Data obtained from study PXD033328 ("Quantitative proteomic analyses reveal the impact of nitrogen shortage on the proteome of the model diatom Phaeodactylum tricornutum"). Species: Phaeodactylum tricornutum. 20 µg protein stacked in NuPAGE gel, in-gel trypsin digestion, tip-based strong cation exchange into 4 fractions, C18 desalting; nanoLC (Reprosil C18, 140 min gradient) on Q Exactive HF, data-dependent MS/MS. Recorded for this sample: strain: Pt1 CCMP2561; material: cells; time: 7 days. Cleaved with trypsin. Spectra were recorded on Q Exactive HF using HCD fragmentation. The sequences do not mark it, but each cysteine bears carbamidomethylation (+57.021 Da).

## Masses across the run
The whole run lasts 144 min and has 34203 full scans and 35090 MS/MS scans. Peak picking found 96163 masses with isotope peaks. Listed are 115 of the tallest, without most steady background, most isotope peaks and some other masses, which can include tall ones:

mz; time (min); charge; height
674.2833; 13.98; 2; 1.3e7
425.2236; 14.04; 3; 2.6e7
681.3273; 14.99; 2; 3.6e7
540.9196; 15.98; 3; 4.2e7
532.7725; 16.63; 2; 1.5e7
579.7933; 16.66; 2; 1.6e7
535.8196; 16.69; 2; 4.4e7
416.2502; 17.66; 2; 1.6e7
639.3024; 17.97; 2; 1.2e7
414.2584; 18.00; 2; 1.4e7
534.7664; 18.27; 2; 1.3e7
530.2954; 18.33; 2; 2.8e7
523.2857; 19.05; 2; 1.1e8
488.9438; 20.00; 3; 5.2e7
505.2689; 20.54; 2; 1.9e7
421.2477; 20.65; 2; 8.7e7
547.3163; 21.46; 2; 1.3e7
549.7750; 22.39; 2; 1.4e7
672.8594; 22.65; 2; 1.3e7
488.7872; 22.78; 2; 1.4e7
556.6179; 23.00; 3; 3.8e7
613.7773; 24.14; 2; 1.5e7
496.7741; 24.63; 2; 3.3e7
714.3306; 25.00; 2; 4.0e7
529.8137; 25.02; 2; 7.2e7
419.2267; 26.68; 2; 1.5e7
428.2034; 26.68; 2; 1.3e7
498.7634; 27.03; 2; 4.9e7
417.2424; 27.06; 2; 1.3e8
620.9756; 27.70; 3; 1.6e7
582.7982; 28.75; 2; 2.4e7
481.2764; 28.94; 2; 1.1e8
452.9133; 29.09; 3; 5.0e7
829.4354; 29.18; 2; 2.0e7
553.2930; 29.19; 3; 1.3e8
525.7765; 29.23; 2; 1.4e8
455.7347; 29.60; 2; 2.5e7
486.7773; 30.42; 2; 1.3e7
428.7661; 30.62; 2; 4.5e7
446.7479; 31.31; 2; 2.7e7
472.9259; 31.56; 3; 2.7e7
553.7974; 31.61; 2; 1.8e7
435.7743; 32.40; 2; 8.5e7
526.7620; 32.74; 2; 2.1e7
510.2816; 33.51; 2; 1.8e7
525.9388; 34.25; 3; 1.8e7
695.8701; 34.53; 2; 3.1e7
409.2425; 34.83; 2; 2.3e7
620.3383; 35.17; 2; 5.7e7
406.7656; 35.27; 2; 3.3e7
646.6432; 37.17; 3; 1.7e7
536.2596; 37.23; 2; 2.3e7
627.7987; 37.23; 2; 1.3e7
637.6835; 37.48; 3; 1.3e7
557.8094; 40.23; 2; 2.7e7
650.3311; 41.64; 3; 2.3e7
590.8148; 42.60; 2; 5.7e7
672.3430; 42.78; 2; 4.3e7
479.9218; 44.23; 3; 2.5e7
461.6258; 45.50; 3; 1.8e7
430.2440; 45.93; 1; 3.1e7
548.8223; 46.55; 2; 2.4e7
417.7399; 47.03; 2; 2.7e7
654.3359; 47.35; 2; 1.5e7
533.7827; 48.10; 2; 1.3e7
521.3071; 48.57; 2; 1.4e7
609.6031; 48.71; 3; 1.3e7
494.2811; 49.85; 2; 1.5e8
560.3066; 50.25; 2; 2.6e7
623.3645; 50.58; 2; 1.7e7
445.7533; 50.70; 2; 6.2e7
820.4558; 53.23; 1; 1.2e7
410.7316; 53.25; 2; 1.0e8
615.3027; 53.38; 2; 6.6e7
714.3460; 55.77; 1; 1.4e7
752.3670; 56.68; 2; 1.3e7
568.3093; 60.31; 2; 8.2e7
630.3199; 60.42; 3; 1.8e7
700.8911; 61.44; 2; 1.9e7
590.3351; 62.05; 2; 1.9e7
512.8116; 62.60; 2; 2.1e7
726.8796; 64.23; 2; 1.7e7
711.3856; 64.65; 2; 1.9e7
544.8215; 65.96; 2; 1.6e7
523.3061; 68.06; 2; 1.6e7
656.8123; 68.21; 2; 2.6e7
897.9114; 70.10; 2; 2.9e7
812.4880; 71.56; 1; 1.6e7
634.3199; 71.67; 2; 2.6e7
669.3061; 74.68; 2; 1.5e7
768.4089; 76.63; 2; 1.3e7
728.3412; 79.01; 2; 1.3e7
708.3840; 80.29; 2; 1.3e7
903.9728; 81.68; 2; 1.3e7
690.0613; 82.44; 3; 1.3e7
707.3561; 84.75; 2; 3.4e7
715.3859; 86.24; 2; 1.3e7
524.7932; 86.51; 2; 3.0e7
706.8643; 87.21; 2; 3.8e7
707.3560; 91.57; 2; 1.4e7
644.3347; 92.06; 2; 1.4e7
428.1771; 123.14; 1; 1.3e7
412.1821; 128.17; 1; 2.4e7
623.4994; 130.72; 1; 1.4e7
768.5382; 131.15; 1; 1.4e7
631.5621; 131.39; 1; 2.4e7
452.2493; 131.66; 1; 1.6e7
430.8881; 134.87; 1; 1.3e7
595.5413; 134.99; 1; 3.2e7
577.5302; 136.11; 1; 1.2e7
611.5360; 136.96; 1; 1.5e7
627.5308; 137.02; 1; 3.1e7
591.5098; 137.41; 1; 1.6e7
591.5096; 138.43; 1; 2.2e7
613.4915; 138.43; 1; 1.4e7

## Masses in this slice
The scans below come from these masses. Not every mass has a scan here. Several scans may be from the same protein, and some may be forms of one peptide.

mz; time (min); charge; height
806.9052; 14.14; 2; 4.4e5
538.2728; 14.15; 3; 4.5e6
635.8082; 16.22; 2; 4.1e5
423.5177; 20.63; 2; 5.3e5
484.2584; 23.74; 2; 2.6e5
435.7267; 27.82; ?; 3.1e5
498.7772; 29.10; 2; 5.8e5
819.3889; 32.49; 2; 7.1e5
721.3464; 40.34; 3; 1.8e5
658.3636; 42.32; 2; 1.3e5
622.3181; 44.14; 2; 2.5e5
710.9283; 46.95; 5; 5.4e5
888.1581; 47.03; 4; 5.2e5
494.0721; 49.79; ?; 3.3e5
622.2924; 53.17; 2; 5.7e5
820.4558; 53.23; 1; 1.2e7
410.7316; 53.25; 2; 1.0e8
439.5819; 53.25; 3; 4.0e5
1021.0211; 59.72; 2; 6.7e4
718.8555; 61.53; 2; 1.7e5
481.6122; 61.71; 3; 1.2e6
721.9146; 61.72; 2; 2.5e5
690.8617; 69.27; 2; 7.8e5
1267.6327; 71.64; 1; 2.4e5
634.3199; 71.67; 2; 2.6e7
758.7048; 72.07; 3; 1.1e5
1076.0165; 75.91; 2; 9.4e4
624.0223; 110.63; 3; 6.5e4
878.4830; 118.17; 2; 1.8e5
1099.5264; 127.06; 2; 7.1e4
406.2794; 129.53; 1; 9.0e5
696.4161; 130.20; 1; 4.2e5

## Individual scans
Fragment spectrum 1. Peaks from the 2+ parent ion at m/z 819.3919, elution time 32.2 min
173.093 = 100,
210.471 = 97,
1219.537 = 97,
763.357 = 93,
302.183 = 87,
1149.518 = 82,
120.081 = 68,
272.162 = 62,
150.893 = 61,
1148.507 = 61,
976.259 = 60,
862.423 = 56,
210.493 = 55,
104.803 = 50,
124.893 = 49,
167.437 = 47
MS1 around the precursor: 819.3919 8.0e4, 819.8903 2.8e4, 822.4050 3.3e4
Proposed peptides:
1. TAVFAGNDVGGTCVNR | 90%
Labelled peaks:
y7	763.357
y8 +V	862.423
y11 +GND	1148.507
y12 +A	1219.537
b2 +TA	173.093
b3 +V	272.162
Imm-F	120.081
y11 isotope	1149.518

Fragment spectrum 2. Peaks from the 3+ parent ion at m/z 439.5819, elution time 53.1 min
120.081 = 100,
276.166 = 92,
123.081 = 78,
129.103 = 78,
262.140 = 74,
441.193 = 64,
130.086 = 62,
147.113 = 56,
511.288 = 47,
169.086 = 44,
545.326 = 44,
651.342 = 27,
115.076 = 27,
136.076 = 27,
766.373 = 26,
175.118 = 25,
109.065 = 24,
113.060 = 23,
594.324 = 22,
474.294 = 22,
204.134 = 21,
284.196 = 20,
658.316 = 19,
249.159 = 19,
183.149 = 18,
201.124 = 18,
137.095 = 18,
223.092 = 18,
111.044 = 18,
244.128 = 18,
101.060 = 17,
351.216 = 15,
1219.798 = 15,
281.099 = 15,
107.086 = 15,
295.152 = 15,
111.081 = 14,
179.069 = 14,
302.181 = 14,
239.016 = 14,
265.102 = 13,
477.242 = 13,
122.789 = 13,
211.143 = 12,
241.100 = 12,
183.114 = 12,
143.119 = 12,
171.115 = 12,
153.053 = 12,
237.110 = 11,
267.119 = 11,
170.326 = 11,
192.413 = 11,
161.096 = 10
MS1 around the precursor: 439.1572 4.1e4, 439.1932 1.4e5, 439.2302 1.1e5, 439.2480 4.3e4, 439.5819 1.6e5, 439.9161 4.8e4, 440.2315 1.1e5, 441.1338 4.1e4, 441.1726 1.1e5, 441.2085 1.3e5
Proposed peptides:
1. KDPIGM(+15.99)LAVLDK via the M+1 peak | 99%
Labelled peaks:
y1 +K	147.113
y2 +D	262.140
y4 +VL	474.294
y5 +A	545.326
y11^2+	594.324
b2 +KD	244.128
b5 +PIG	511.288
b6 +M(+15.99)	658.316
y1-H2O	129.103
y1-NH3	130.086
internal-LAV	284.196

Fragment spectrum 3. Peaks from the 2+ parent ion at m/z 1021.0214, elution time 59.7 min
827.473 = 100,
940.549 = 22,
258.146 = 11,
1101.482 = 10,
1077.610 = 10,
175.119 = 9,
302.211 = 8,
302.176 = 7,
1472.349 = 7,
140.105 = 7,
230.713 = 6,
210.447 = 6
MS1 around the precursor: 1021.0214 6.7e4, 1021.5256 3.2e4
Proposed peptides:
1. SGLLYDEGEHIPGSAAVVAR | 90%
Labelled peaks:
y1 +R	175.119
y9	827.473
y10 +I	940.549
y11 +H	1077.610
b3 +SGL	258.146
b10	1101.482

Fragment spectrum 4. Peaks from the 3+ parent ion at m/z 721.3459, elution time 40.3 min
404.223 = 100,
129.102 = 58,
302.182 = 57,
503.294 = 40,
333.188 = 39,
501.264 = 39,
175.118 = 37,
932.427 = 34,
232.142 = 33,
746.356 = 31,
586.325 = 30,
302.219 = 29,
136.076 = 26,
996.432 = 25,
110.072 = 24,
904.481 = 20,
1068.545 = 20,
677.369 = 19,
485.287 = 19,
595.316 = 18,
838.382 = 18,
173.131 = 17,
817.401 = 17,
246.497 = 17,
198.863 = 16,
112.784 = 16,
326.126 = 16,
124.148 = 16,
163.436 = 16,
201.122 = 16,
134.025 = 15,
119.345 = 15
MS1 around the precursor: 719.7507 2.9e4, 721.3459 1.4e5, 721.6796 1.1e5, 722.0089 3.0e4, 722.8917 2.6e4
Proposed peptides:
1. TKEHVETLEVDACM(+15.99)VATGR | 90%
Labelled peaks:
y1 +R	175.118
y2 +G	232.142
y3 +T	333.188
y4 +A	404.223
y5 +V	503.294
y9	996.432
b5	595.316
y5-H2O	485.287
y8-CH4SO	817.401
y9-CH4SO	932.427
Imm-H	110.072

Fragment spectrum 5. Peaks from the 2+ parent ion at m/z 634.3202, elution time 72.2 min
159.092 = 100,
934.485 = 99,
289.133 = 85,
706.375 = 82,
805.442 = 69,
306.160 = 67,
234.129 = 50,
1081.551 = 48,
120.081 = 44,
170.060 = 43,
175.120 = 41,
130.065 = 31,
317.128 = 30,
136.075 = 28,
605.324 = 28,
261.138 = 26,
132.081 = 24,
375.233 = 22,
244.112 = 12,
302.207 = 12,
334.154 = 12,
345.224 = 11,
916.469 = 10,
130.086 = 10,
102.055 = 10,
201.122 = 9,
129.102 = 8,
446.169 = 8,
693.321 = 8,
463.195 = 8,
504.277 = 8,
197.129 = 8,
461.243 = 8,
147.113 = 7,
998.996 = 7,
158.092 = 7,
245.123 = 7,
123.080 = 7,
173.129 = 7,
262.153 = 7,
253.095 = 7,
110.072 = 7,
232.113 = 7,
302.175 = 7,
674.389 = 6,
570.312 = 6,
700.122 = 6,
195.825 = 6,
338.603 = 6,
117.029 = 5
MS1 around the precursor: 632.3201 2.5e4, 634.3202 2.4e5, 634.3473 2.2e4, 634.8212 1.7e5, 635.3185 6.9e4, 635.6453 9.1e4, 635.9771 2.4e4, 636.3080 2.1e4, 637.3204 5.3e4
Proposed peptides:
1. WFEVTTELSR | 99%
Labelled peaks:
y1 +R	175.120
y2 +S	262.153
y3 +L	375.233
y4 +E	504.277
y5 +T	605.324
y6 +T	706.375
y7 +V	805.442
y8 +E	934.485
y9 +F	1081.551
b2 +WF	334.154
b3 +E	463.195
y1-NH3	158.092
y2-NH3	245.123
y8-H2O	916.469
a2	306.160
internal-VT-CO	173.129
internal-VT	201.122
Imm-E	102.055
Imm-F	120.081
Imm-W	159.092

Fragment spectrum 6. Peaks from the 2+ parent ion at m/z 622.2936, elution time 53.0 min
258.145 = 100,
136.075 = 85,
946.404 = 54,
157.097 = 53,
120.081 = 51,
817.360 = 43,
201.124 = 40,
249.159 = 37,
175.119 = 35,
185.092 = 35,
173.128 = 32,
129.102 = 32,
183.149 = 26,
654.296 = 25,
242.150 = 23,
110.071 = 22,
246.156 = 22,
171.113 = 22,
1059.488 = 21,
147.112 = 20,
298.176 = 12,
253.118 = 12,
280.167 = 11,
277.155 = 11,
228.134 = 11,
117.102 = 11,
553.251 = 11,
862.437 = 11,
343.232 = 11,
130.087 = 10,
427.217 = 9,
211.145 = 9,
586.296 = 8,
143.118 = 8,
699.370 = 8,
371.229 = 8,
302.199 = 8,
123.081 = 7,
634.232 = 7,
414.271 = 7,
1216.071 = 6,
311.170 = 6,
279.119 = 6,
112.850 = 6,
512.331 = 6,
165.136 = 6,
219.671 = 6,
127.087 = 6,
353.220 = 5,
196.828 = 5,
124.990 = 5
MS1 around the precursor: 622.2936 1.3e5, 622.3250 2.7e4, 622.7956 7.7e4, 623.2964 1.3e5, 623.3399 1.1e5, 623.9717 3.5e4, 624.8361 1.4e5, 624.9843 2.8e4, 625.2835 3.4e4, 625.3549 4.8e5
Proposed peptides:
1. SPLEYTACFR | 99%
Labelled peaks:
y1 +R	175.119
y4 +ACF	553.251
y5 +T	654.296
y6 +Y	817.360
y7 +E	946.404
y8 +L	1059.488
b2 +SP	185.092
b3 +L	298.176
b4 +E	427.217
b3-H2O	280.167
a2	157.097
internal-PL-CO	183.149
internal-PL	211.145
Imm-F	120.081
Imm-Y	136.075

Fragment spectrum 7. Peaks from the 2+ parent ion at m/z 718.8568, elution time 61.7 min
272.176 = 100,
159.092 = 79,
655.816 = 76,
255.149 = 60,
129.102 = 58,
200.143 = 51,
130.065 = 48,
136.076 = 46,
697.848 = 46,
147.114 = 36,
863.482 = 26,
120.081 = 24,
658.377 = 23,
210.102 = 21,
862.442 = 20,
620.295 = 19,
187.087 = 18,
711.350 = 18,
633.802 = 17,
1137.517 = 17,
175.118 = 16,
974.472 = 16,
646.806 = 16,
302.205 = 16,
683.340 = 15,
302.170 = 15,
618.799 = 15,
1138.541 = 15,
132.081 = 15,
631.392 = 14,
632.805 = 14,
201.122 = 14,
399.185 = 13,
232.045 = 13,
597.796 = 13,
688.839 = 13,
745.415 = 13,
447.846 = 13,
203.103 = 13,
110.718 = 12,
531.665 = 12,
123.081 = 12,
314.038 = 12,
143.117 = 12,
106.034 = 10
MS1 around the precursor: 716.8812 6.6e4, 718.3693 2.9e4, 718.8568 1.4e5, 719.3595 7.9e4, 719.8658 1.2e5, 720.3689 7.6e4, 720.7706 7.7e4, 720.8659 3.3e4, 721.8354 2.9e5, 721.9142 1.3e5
Proposed peptides:
1. WLYDNSPTEALK | 75%
2. something else | 25%
Labelled peaks:
y1 +K	147.114
y6	658.377
y7 +S	745.415
y9 +DN	974.472
y1-H2O	129.102
a2	272.176
internal-PTEA	399.185
Imm-Y	136.076
Imm-W	159.092

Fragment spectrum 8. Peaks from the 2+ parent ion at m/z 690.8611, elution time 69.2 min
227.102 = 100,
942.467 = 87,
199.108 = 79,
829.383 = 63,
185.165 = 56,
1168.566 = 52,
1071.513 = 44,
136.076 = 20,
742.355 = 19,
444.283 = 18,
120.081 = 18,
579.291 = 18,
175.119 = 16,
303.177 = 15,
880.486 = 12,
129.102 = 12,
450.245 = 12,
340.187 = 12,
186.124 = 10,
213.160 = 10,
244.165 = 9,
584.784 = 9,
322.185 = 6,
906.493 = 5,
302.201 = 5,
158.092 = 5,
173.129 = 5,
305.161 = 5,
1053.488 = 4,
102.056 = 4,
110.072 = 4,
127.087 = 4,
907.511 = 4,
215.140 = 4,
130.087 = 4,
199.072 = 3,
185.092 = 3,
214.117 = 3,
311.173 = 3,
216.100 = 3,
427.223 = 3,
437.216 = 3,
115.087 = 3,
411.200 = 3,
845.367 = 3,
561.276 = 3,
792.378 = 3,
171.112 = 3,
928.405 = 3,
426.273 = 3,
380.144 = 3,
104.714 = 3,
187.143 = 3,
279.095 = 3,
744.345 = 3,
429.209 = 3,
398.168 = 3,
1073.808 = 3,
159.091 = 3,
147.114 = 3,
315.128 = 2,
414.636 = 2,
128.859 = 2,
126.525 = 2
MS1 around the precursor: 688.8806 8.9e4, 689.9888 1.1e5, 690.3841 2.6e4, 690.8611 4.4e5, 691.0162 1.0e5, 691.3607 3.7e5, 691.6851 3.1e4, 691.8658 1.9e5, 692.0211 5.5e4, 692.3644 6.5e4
Proposed peptides:
1. VIPELSYEQFR | 99%
Labelled peaks:
y1 +R	175.119
y2 +F	322.185
y3 +Q	450.245
y4 +E	579.291
y5 +Y	742.355
y6 +S	829.383
y7 +L	942.467
y8 +E	1071.513
y9 +P	1168.566
y9^2+	584.784
b2 +VI	213.160
y1-NH3	158.092
y2-NH3	305.161
y4-H2O	561.276
y8-H2O	1053.488
a2	185.165
internal-PE-CO	199.108
internal-PE	227.102
internal-IPE	340.187
internal-SYE	380.144
Imm-E	102.056
Imm-F	120.081
Imm-Y	136.076

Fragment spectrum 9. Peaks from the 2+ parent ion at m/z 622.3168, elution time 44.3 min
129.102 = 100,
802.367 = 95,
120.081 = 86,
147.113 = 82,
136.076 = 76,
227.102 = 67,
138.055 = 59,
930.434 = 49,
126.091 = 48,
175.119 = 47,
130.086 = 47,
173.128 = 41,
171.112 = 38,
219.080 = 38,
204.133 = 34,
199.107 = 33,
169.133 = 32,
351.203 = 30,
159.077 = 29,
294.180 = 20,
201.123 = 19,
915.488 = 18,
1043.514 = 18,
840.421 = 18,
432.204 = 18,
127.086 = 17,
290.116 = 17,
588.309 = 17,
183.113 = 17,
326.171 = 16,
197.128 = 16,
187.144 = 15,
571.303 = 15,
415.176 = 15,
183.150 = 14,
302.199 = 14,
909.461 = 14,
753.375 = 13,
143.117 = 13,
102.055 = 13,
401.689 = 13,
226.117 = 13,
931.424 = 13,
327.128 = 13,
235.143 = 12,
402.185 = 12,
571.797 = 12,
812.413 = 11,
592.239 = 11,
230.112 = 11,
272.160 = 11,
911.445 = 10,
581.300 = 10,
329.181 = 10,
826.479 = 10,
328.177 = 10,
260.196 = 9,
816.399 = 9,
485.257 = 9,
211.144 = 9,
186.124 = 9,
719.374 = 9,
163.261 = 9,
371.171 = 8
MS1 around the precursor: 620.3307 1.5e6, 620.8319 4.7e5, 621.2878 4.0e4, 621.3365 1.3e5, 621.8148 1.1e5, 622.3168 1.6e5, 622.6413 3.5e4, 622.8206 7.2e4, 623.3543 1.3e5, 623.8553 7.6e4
Proposed peptides:
1. VTLGAPLCPCR | 99%
Labelled peaks:
y1 +R	175.119
y3 +PC	432.204
y4 +C	592.239
y6 +PL	802.367
y6^2+	401.689
y8 +GA	930.434
y9 +L	1043.514
b2 +VT	201.123
y3-NH3	415.176
b2-H2O	183.113
a2	173.128
internal-GAP	226.117
internal-TLG	272.160

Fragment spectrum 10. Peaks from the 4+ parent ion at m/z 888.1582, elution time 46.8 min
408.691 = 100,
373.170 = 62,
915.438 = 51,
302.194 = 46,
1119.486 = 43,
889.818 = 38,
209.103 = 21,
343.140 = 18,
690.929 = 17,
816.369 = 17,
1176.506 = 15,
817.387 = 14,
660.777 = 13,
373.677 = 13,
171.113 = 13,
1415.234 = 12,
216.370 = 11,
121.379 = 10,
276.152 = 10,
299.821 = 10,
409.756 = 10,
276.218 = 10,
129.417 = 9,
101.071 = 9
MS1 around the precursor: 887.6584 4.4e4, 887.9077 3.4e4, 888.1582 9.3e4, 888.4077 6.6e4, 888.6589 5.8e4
Proposed peptides:
1. AHAVNHDAVPAACFTHPEISM(+15.99)VGPTEEQCVEK via the M+2 peak | 60%
2. something else | 40%
Labelled peaks:
y2 +EK	276.152
y9	1119.486
y10 +G	1176.506
b2 +AH	209.103
b7^2+	373.170
b8 +A	816.369
b8^2+	408.691
b9 +V	915.438
internal-AV	171.113
Imm-Q	101.071

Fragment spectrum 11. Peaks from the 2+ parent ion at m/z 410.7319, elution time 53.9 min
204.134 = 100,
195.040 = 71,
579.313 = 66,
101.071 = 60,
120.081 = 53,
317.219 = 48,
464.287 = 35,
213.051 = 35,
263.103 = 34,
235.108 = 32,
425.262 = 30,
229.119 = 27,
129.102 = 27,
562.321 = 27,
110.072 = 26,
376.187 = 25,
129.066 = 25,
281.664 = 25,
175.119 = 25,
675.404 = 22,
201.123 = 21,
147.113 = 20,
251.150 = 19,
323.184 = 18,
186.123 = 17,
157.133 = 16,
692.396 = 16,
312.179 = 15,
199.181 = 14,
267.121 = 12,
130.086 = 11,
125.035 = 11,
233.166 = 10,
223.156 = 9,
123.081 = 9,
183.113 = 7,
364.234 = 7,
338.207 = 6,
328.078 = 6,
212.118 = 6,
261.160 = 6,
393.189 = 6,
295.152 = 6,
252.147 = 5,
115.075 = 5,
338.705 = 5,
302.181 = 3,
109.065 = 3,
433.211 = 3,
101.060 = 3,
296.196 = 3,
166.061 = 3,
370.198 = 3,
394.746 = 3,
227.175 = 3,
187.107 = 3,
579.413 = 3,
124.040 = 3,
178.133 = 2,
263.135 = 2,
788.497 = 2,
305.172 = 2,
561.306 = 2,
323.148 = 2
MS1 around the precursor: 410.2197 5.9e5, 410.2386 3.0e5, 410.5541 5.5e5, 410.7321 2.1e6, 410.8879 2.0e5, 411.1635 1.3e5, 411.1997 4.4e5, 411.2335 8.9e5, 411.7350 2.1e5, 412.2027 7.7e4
Proposed peptides:
1. GAIDFLGK | 99%
Labelled peaks:
y1 +K	147.113
y2 +G	204.134
y3 +L	317.219
y4 +F	464.287
y5 +D	579.313
y6 +I	692.396
b2 +GA	129.066
y1-H2O	129.102
y1-NH3	130.086
y2-H2O	186.123
y2-NH3	187.107
y5-H2O	561.306
a2	101.071
internal-IDF	376.187
internal-DFLG	433.211
Imm-F	120.081

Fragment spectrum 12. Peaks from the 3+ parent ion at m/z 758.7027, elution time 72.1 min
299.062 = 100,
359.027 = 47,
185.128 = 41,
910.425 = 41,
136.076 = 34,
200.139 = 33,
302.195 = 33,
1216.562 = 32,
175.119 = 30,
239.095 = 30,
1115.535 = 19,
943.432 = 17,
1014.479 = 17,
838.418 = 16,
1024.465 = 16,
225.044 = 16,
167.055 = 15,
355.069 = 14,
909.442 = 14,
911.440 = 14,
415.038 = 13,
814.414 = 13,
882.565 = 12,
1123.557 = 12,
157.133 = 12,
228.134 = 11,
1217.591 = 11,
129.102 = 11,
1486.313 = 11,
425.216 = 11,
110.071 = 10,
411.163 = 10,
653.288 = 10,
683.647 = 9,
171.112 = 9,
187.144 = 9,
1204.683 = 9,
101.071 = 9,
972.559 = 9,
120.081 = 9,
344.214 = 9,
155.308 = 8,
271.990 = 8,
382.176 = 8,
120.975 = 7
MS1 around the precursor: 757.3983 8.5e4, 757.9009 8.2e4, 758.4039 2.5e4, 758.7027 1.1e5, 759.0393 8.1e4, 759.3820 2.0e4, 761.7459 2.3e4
Proposed peptides:
1. DSAHLESLGIQVDADAVQYSR | 90%
Labelled peaks:
y1 +R	175.119
y3 +YS	425.216
y7	838.418
y8 +A	909.442
y9 +D	1024.465
y10 +V	1123.557
b4	411.163
b6 +LE	653.288
b9 +SLG	910.425
Imm-Q	101.071
Imm-H	110.071
Imm-Y	136.076

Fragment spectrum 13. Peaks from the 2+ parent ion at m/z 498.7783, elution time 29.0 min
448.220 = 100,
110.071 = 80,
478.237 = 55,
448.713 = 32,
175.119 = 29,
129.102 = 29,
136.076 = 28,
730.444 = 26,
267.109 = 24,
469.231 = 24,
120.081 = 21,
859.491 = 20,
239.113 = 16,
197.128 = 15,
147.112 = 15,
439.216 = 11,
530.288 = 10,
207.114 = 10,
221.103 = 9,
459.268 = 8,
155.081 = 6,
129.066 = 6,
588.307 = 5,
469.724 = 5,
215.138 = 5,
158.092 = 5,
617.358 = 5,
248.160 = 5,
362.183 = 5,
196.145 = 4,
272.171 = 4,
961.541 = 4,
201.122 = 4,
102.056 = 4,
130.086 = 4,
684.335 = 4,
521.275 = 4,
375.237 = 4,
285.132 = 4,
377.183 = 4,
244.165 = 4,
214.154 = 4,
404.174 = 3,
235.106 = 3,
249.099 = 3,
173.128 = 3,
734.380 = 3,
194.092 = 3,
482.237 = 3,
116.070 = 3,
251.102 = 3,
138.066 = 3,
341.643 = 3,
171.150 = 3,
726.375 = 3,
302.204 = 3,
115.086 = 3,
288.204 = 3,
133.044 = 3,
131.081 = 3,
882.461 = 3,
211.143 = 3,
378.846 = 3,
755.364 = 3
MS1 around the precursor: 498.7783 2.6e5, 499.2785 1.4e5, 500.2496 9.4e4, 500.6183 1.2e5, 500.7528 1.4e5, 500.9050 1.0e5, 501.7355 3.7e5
Proposed peptides:
1. HELLESIR | 99%
Labelled peaks:
y1 +R	175.119
y2 +I	288.204
y3 +S	375.237
y5 +LE	617.358
y6 +L	730.444
y7 +E	859.491
b2 +HE	267.109
y1-NH3	158.092
b2-H2O	249.099
b3-H2O	362.183
a2	239.113
Imm-E	102.056
Imm-H	110.071

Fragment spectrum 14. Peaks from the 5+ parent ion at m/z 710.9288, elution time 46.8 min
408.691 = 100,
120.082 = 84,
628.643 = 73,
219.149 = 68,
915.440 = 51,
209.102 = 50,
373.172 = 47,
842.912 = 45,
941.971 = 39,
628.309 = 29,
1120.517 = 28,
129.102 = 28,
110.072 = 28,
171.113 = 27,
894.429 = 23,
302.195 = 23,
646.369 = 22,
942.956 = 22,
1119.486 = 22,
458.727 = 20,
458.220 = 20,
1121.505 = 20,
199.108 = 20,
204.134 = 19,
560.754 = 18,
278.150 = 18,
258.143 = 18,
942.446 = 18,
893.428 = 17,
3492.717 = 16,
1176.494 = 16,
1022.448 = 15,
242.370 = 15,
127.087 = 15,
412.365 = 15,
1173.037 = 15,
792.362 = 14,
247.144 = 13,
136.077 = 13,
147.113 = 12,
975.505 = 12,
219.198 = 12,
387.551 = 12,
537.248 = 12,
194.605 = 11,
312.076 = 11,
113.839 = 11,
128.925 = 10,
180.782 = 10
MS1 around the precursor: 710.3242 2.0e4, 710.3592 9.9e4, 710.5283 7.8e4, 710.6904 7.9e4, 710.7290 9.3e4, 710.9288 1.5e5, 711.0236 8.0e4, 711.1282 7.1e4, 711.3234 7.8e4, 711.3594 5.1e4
Proposed peptides:
1. AHAVNHDAVPAACFTHPEISM(+15.99)VGPTEEQCVEK via the M+3 peak | 90%
Labelled peaks:
y1 +K	147.113
y6	792.362
y8 +TE	1022.448
y9 +P	1119.486
b2 +AH	209.102
b7^2+	373.172
b8^2+ +A	408.691
b9 +V	915.440
b9^2+	458.220
y1-H2O	129.102
y2-H2O	258.143
Imm-H	110.072
Imm-F	120.082
b9^2+ isotope	458.727

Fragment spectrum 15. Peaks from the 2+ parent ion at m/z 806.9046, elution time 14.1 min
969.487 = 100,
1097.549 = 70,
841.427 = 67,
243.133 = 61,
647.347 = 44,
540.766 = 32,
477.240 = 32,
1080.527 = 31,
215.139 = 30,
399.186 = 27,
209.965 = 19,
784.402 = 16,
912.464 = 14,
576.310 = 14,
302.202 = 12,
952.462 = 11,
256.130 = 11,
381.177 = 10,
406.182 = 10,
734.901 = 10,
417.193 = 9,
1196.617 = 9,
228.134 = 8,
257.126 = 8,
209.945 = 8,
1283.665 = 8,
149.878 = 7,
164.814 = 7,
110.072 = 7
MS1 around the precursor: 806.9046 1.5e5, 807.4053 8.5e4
Proposed peptides:
1. LESSVQGAGHAVSNTR | 99%
Labelled peaks:
y4	477.240
y5 +V	576.310
y6 +A	647.347
y7 +H	784.402
y8 +G	841.427
y9 +A	912.464
y10 +G	969.487
y11 +Q	1097.549
y12 +V	1196.617
y13 +S	1283.665
b2 +LE	243.133
b4 +SS	417.193
y10-NH3	952.462
y11-NH3	1080.527
y11-NH3^2+	540.766
b4-H2O	399.186
a2	215.139
internal-VQ	228.134
internal-QGA	257.126
Imm-H	110.072

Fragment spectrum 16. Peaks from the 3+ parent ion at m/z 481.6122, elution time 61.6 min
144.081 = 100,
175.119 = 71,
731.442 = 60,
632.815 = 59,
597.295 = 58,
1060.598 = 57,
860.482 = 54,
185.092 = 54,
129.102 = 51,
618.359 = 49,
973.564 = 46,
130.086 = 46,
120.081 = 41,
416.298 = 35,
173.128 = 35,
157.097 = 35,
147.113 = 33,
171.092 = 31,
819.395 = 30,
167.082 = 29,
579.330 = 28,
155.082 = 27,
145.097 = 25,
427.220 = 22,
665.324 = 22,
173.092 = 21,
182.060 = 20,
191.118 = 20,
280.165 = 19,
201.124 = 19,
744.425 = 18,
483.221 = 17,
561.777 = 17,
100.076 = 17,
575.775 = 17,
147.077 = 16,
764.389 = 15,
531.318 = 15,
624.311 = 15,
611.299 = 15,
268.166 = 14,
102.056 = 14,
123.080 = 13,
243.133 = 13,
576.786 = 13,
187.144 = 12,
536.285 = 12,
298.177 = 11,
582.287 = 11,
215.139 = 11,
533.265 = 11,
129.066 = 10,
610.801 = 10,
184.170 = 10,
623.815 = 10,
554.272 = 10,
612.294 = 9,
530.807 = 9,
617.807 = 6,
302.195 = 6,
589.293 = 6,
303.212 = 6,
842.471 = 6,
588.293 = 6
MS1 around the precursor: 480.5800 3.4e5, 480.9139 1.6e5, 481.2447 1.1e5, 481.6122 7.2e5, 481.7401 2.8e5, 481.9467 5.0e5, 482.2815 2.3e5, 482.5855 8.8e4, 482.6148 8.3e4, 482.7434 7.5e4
Proposed peptides:
1. ATIPSLELSDLKR | 99%
Labelled peaks:
y1 +R	175.119
y2 +K	303.212
y3 +L	416.298
y4 +D	531.318
y5 +S	618.359
y6 +L	731.442
y7 +E	860.482
y8 +L	973.564
y9 +S	1060.598
y9^2+	530.807
y10^2+ +P	579.330
b2 +AT	173.092
y7-H2O	842.471
b2-H2O	155.082
b3-H2O	268.166
a2	145.097
internal-IPS-H2O	280.165
internal-IPS	298.177
internal-PSLE	427.220
Imm-E	102.056

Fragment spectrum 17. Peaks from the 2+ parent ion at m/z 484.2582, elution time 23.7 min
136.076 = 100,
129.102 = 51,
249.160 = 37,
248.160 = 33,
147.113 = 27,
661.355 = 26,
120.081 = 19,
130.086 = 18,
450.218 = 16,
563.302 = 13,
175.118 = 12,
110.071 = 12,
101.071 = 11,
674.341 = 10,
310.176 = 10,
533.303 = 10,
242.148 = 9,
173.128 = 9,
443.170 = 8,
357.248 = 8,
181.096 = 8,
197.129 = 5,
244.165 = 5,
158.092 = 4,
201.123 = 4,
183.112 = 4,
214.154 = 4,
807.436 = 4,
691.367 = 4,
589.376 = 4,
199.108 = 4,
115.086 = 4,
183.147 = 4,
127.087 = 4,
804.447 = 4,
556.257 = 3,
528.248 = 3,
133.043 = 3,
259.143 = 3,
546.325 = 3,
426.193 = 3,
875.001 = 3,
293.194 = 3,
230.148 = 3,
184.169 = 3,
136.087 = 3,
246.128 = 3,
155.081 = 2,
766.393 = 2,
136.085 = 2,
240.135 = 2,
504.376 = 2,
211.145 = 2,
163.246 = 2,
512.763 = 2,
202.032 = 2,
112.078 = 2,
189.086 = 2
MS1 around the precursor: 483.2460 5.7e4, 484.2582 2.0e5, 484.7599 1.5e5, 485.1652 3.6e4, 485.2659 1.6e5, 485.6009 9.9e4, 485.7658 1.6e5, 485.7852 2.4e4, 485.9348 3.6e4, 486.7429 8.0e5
Proposed peptides:
1. YLQISDTK | 99%
Labelled peaks:
y1 +K	147.113
y2 +T	248.160
y4 +SD	450.218
y5 +I	563.302
y6 +Q	691.367
y7 +L	804.447
y1-H2O	129.102
y1-NH3	130.086
y2-H2O	230.148
y6-NH3	674.341
b2-H2O	259.143
a2	249.160
internal-IS-CO	173.128
internal-IS-H2O	183.112
internal-IS	201.123
internal-LQ-CO	214.154
internal-LQ	242.148
Imm-Q	101.071
Imm-Y	136.076

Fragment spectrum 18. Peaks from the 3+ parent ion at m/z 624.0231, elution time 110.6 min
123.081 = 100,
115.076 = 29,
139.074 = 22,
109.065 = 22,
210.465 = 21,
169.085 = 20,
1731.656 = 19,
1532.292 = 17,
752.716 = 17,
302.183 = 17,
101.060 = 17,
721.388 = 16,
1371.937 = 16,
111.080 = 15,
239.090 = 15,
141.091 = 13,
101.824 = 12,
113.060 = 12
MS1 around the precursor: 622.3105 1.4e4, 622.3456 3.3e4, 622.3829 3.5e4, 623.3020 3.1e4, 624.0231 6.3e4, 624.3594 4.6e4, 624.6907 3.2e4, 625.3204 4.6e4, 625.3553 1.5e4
Proposed peptides: no peptide assigned

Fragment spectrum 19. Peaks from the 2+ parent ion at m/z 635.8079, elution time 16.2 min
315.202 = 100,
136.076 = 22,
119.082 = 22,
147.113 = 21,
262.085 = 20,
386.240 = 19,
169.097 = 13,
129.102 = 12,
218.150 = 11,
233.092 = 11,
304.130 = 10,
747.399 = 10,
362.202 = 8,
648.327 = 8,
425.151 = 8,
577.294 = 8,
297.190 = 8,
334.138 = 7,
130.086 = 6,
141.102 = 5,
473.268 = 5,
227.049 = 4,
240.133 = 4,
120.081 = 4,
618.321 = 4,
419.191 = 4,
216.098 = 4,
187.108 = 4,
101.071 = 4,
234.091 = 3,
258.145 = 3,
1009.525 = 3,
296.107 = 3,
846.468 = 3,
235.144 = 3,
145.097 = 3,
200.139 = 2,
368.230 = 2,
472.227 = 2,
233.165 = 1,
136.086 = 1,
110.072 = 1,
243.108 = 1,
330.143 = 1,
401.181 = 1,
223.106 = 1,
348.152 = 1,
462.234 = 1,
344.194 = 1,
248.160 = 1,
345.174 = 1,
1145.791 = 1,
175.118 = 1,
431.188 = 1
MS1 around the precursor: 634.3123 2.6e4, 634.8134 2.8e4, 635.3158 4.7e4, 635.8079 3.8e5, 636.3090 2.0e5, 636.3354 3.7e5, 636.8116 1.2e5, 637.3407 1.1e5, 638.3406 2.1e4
Proposed peptides:
1. TCYVVASQNTK | 99%
Labelled peaks:
y1 +K	147.113
y2 +T	248.160
y3 +N	362.202
y5 +SQ	577.294
y6 +A	648.327
y7 +V	747.399
y8 +V	846.468
y9 +Y	1009.525
b2 +TC	262.085
b3 +Y	425.151
y1-H2O	129.102
y1-NH3	130.086
y3-H2O	344.194
y3-NH3	345.174
a2	234.091
internal-VAS-H2O	240.133
internal-VAS	258.145
internal-SQN	330.143
internal-ASQN	401.181
internal-SQNT	431.188
Imm-Q	101.071
Imm-Y	136.076

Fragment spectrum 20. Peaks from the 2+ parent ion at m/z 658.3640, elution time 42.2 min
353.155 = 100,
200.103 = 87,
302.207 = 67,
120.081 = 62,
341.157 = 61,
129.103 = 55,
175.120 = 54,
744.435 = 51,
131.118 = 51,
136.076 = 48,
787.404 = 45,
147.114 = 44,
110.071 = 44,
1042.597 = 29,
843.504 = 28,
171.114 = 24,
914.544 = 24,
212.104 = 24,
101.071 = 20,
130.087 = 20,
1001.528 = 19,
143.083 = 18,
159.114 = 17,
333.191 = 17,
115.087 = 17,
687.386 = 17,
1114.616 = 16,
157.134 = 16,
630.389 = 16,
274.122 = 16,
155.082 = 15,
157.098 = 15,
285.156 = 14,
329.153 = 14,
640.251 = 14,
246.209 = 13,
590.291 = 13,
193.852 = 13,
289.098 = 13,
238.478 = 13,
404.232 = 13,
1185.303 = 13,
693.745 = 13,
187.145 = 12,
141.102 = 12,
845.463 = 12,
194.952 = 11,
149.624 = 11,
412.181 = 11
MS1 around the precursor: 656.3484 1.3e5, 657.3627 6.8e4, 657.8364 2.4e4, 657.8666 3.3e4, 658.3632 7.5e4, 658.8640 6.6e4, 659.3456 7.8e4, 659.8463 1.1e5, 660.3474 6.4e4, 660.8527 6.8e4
Proposed peptides:
1. LCQAVNATALVR | 99%
Labelled peaks:
y1 +R	175.120
y6	630.389
y7 +N	744.435
y8 +V	843.504
y9 +A	914.544
y10 +Q	1042.597
b2 +LC	274.122
Imm-Q	101.071

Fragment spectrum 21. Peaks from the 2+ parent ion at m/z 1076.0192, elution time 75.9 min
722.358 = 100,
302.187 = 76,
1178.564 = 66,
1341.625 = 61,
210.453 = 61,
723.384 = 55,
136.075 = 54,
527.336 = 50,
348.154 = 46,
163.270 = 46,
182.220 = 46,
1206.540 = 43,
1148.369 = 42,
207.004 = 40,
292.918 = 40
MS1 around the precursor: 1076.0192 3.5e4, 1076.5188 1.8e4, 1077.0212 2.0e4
Proposed peptides:
1. LYSPYSVYGEVGNPDSLYK | 60%
2. something else | 40%
Labelled peaks:
y6	722.358
y11	1178.564
y12 +Y	1341.625
internal-YSP	348.154
Imm-Y	136.075

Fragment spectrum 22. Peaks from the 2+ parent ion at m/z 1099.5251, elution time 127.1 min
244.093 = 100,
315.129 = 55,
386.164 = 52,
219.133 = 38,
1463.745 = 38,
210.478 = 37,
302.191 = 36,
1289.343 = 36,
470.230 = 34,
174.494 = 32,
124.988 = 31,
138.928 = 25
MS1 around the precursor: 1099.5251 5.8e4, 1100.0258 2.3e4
Proposed peptides:
1. DQAAAASAAADTISTLDAFTSSL | 60%
2. something else | 40%
Labelled peaks:
y2 +SL	219.133
b2 +DQ	244.093
b3 +A	315.129
b4 +A	386.164

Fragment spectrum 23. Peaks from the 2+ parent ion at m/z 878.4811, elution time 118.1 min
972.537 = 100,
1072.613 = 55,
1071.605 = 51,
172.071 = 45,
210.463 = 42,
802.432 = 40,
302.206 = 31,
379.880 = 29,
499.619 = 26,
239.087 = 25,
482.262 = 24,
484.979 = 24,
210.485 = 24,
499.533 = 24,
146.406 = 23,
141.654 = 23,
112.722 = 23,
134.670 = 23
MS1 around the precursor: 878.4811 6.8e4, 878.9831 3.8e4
Proposed peptides:
1. GNLEASLVGLGVSVVEGR | 60%
2. something else | 40%
Labelled peaks:
y8	802.432
y10 +GL	972.537
y11 +V	1071.605
b2 +GN	172.071
y11 isotope	1072.613

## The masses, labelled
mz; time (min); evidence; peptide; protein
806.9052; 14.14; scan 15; LESSVQGAGHAVSNTR; Peptidase M16C associated domain-containing protein (B7FSD7)
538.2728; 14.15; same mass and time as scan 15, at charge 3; LESSVQGAGHAVSNTR; Peptidase M16C associated domain-containing protein (B7FSD7)
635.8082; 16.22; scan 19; TCYVVASQNTK; Peptidase M16C associated domain-containing protein (B7FSD7)
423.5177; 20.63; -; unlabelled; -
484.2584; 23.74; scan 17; YLQISDTK; FtrB
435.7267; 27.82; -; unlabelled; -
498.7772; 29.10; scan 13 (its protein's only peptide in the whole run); HELLESIR; Tropinone reductase (A0A8J9X6L0) (rests on one peptide)
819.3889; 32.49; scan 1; TAVFAGNDVGGTCVNR; pDLDH1
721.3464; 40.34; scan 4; TKEHVETLEVDACM(+15.99)VATGR; pDLDH1
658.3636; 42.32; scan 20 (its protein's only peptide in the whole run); LCQAVNATALVR; CCT-theta (A0A8J9S9C1) (rests on one peptide)
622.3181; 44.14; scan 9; VTLGAPLCPCR; FtrB
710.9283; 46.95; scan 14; AHAVNHDAVPAACFTHPEISM(+15.99)VGPTEEQCVEK via the M+3 peak; pDLDH1
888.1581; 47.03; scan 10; AHAVNHDAVPAACFTHPEISM(+15.99)VGPTEEQCVEK via the M+2 peak (uncertain); pDLDH1, if the peptide is right
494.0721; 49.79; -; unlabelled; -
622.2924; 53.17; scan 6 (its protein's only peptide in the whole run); SPLEYTACFR; Uncharacterized protein (B7FRT1) (rests on one peptide)
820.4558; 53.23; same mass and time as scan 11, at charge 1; GAIDFLGK; Uncharacterized protein (A0A8J9S4S7)
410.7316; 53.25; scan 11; GAIDFLGK; Uncharacterized protein (A0A8J9S4S7)
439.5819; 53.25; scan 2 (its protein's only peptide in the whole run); KDPIGM(+15.99)LAVLDK via the M+1 peak; Uncharacterized protein (A0A8J9THU3) (rests on one peptide)
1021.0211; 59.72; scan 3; SGLLYDEGEHIPGSAAVVAR; Peptidase M16C associated domain-containing protein (B7FSD7)
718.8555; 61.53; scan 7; WLYDNSPTEALK (uncertain); Peptidase M16C associated domain-containing protein (B7FSD7), if the peptide is right
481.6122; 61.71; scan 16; ATIPSLELSDLKR; Peptidase M16C associated domain-containing protein (B7FSD7)
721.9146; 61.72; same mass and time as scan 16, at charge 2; ATIPSLELSDLKR; Peptidase M16C associated domain-containing protein (B7FSD7)
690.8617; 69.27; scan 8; VIPELSYEQFR; Peptidase M16C associated domain-containing protein (B7FSD7)
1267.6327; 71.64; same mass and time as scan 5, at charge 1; WFEVTTELSR; Uncharacterized protein (A0A8J9S4S7)
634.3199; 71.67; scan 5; WFEVTTELSR; Uncharacterized protein (A0A8J9S4S7)
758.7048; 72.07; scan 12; DSAHLESLGIQVDADAVQYSR; pDLDH1
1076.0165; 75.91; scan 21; LYSPYSVYGEVGNPDSLYK (uncertain); Uncharacterized protein (A0A8J9S4S7), if the peptide is right
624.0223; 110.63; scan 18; unlabelled; -
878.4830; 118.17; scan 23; GNLEASLVGLGVSVVEGR (uncertain); pDLDH1, if the peptide is right
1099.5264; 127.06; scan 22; DQAAAASAAADTISTLDAFTSSL (uncertain); Uncharacterized protein (A0A8J9S4S7), if the peptide is right
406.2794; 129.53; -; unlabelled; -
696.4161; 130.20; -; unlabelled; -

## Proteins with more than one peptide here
- Scans 1, 4, 12 and 14: 4 peptides of Lipoamide dehydrogenase (pDLDH1, B7G9G3). These scans cover residues 89-104, 124-144, 322-340 and 413-444 of its 543 residues. Scans 10 and 23 may belong here too.
- Scans 3, 8, 15, 16 and 19: 5 peptides of Peptidase M16C associated domain-containing protein (PHATRDRAFT_232, B7FSD7). These scans cover residues 96-106, 192-202, 513-525, 680-695 and 829-848 of its 986 residues. Scan 7 may belong here too.
- Scans 5 and 11: 2 peptides of Uncharacterized protein (PTTT1_LOCUS10776, A0A8J9S4S7). These scans cover residues 111-120 and 127-134 of its 182 residues. Scans 21 and 22 may belong here too.
- Scans 9 and 17: 2 peptides of ferredoxin:thioredoxin reductase (FtrB, B7FYD7). These scans cover residues 63-70 and 90-100 of its 160 residues.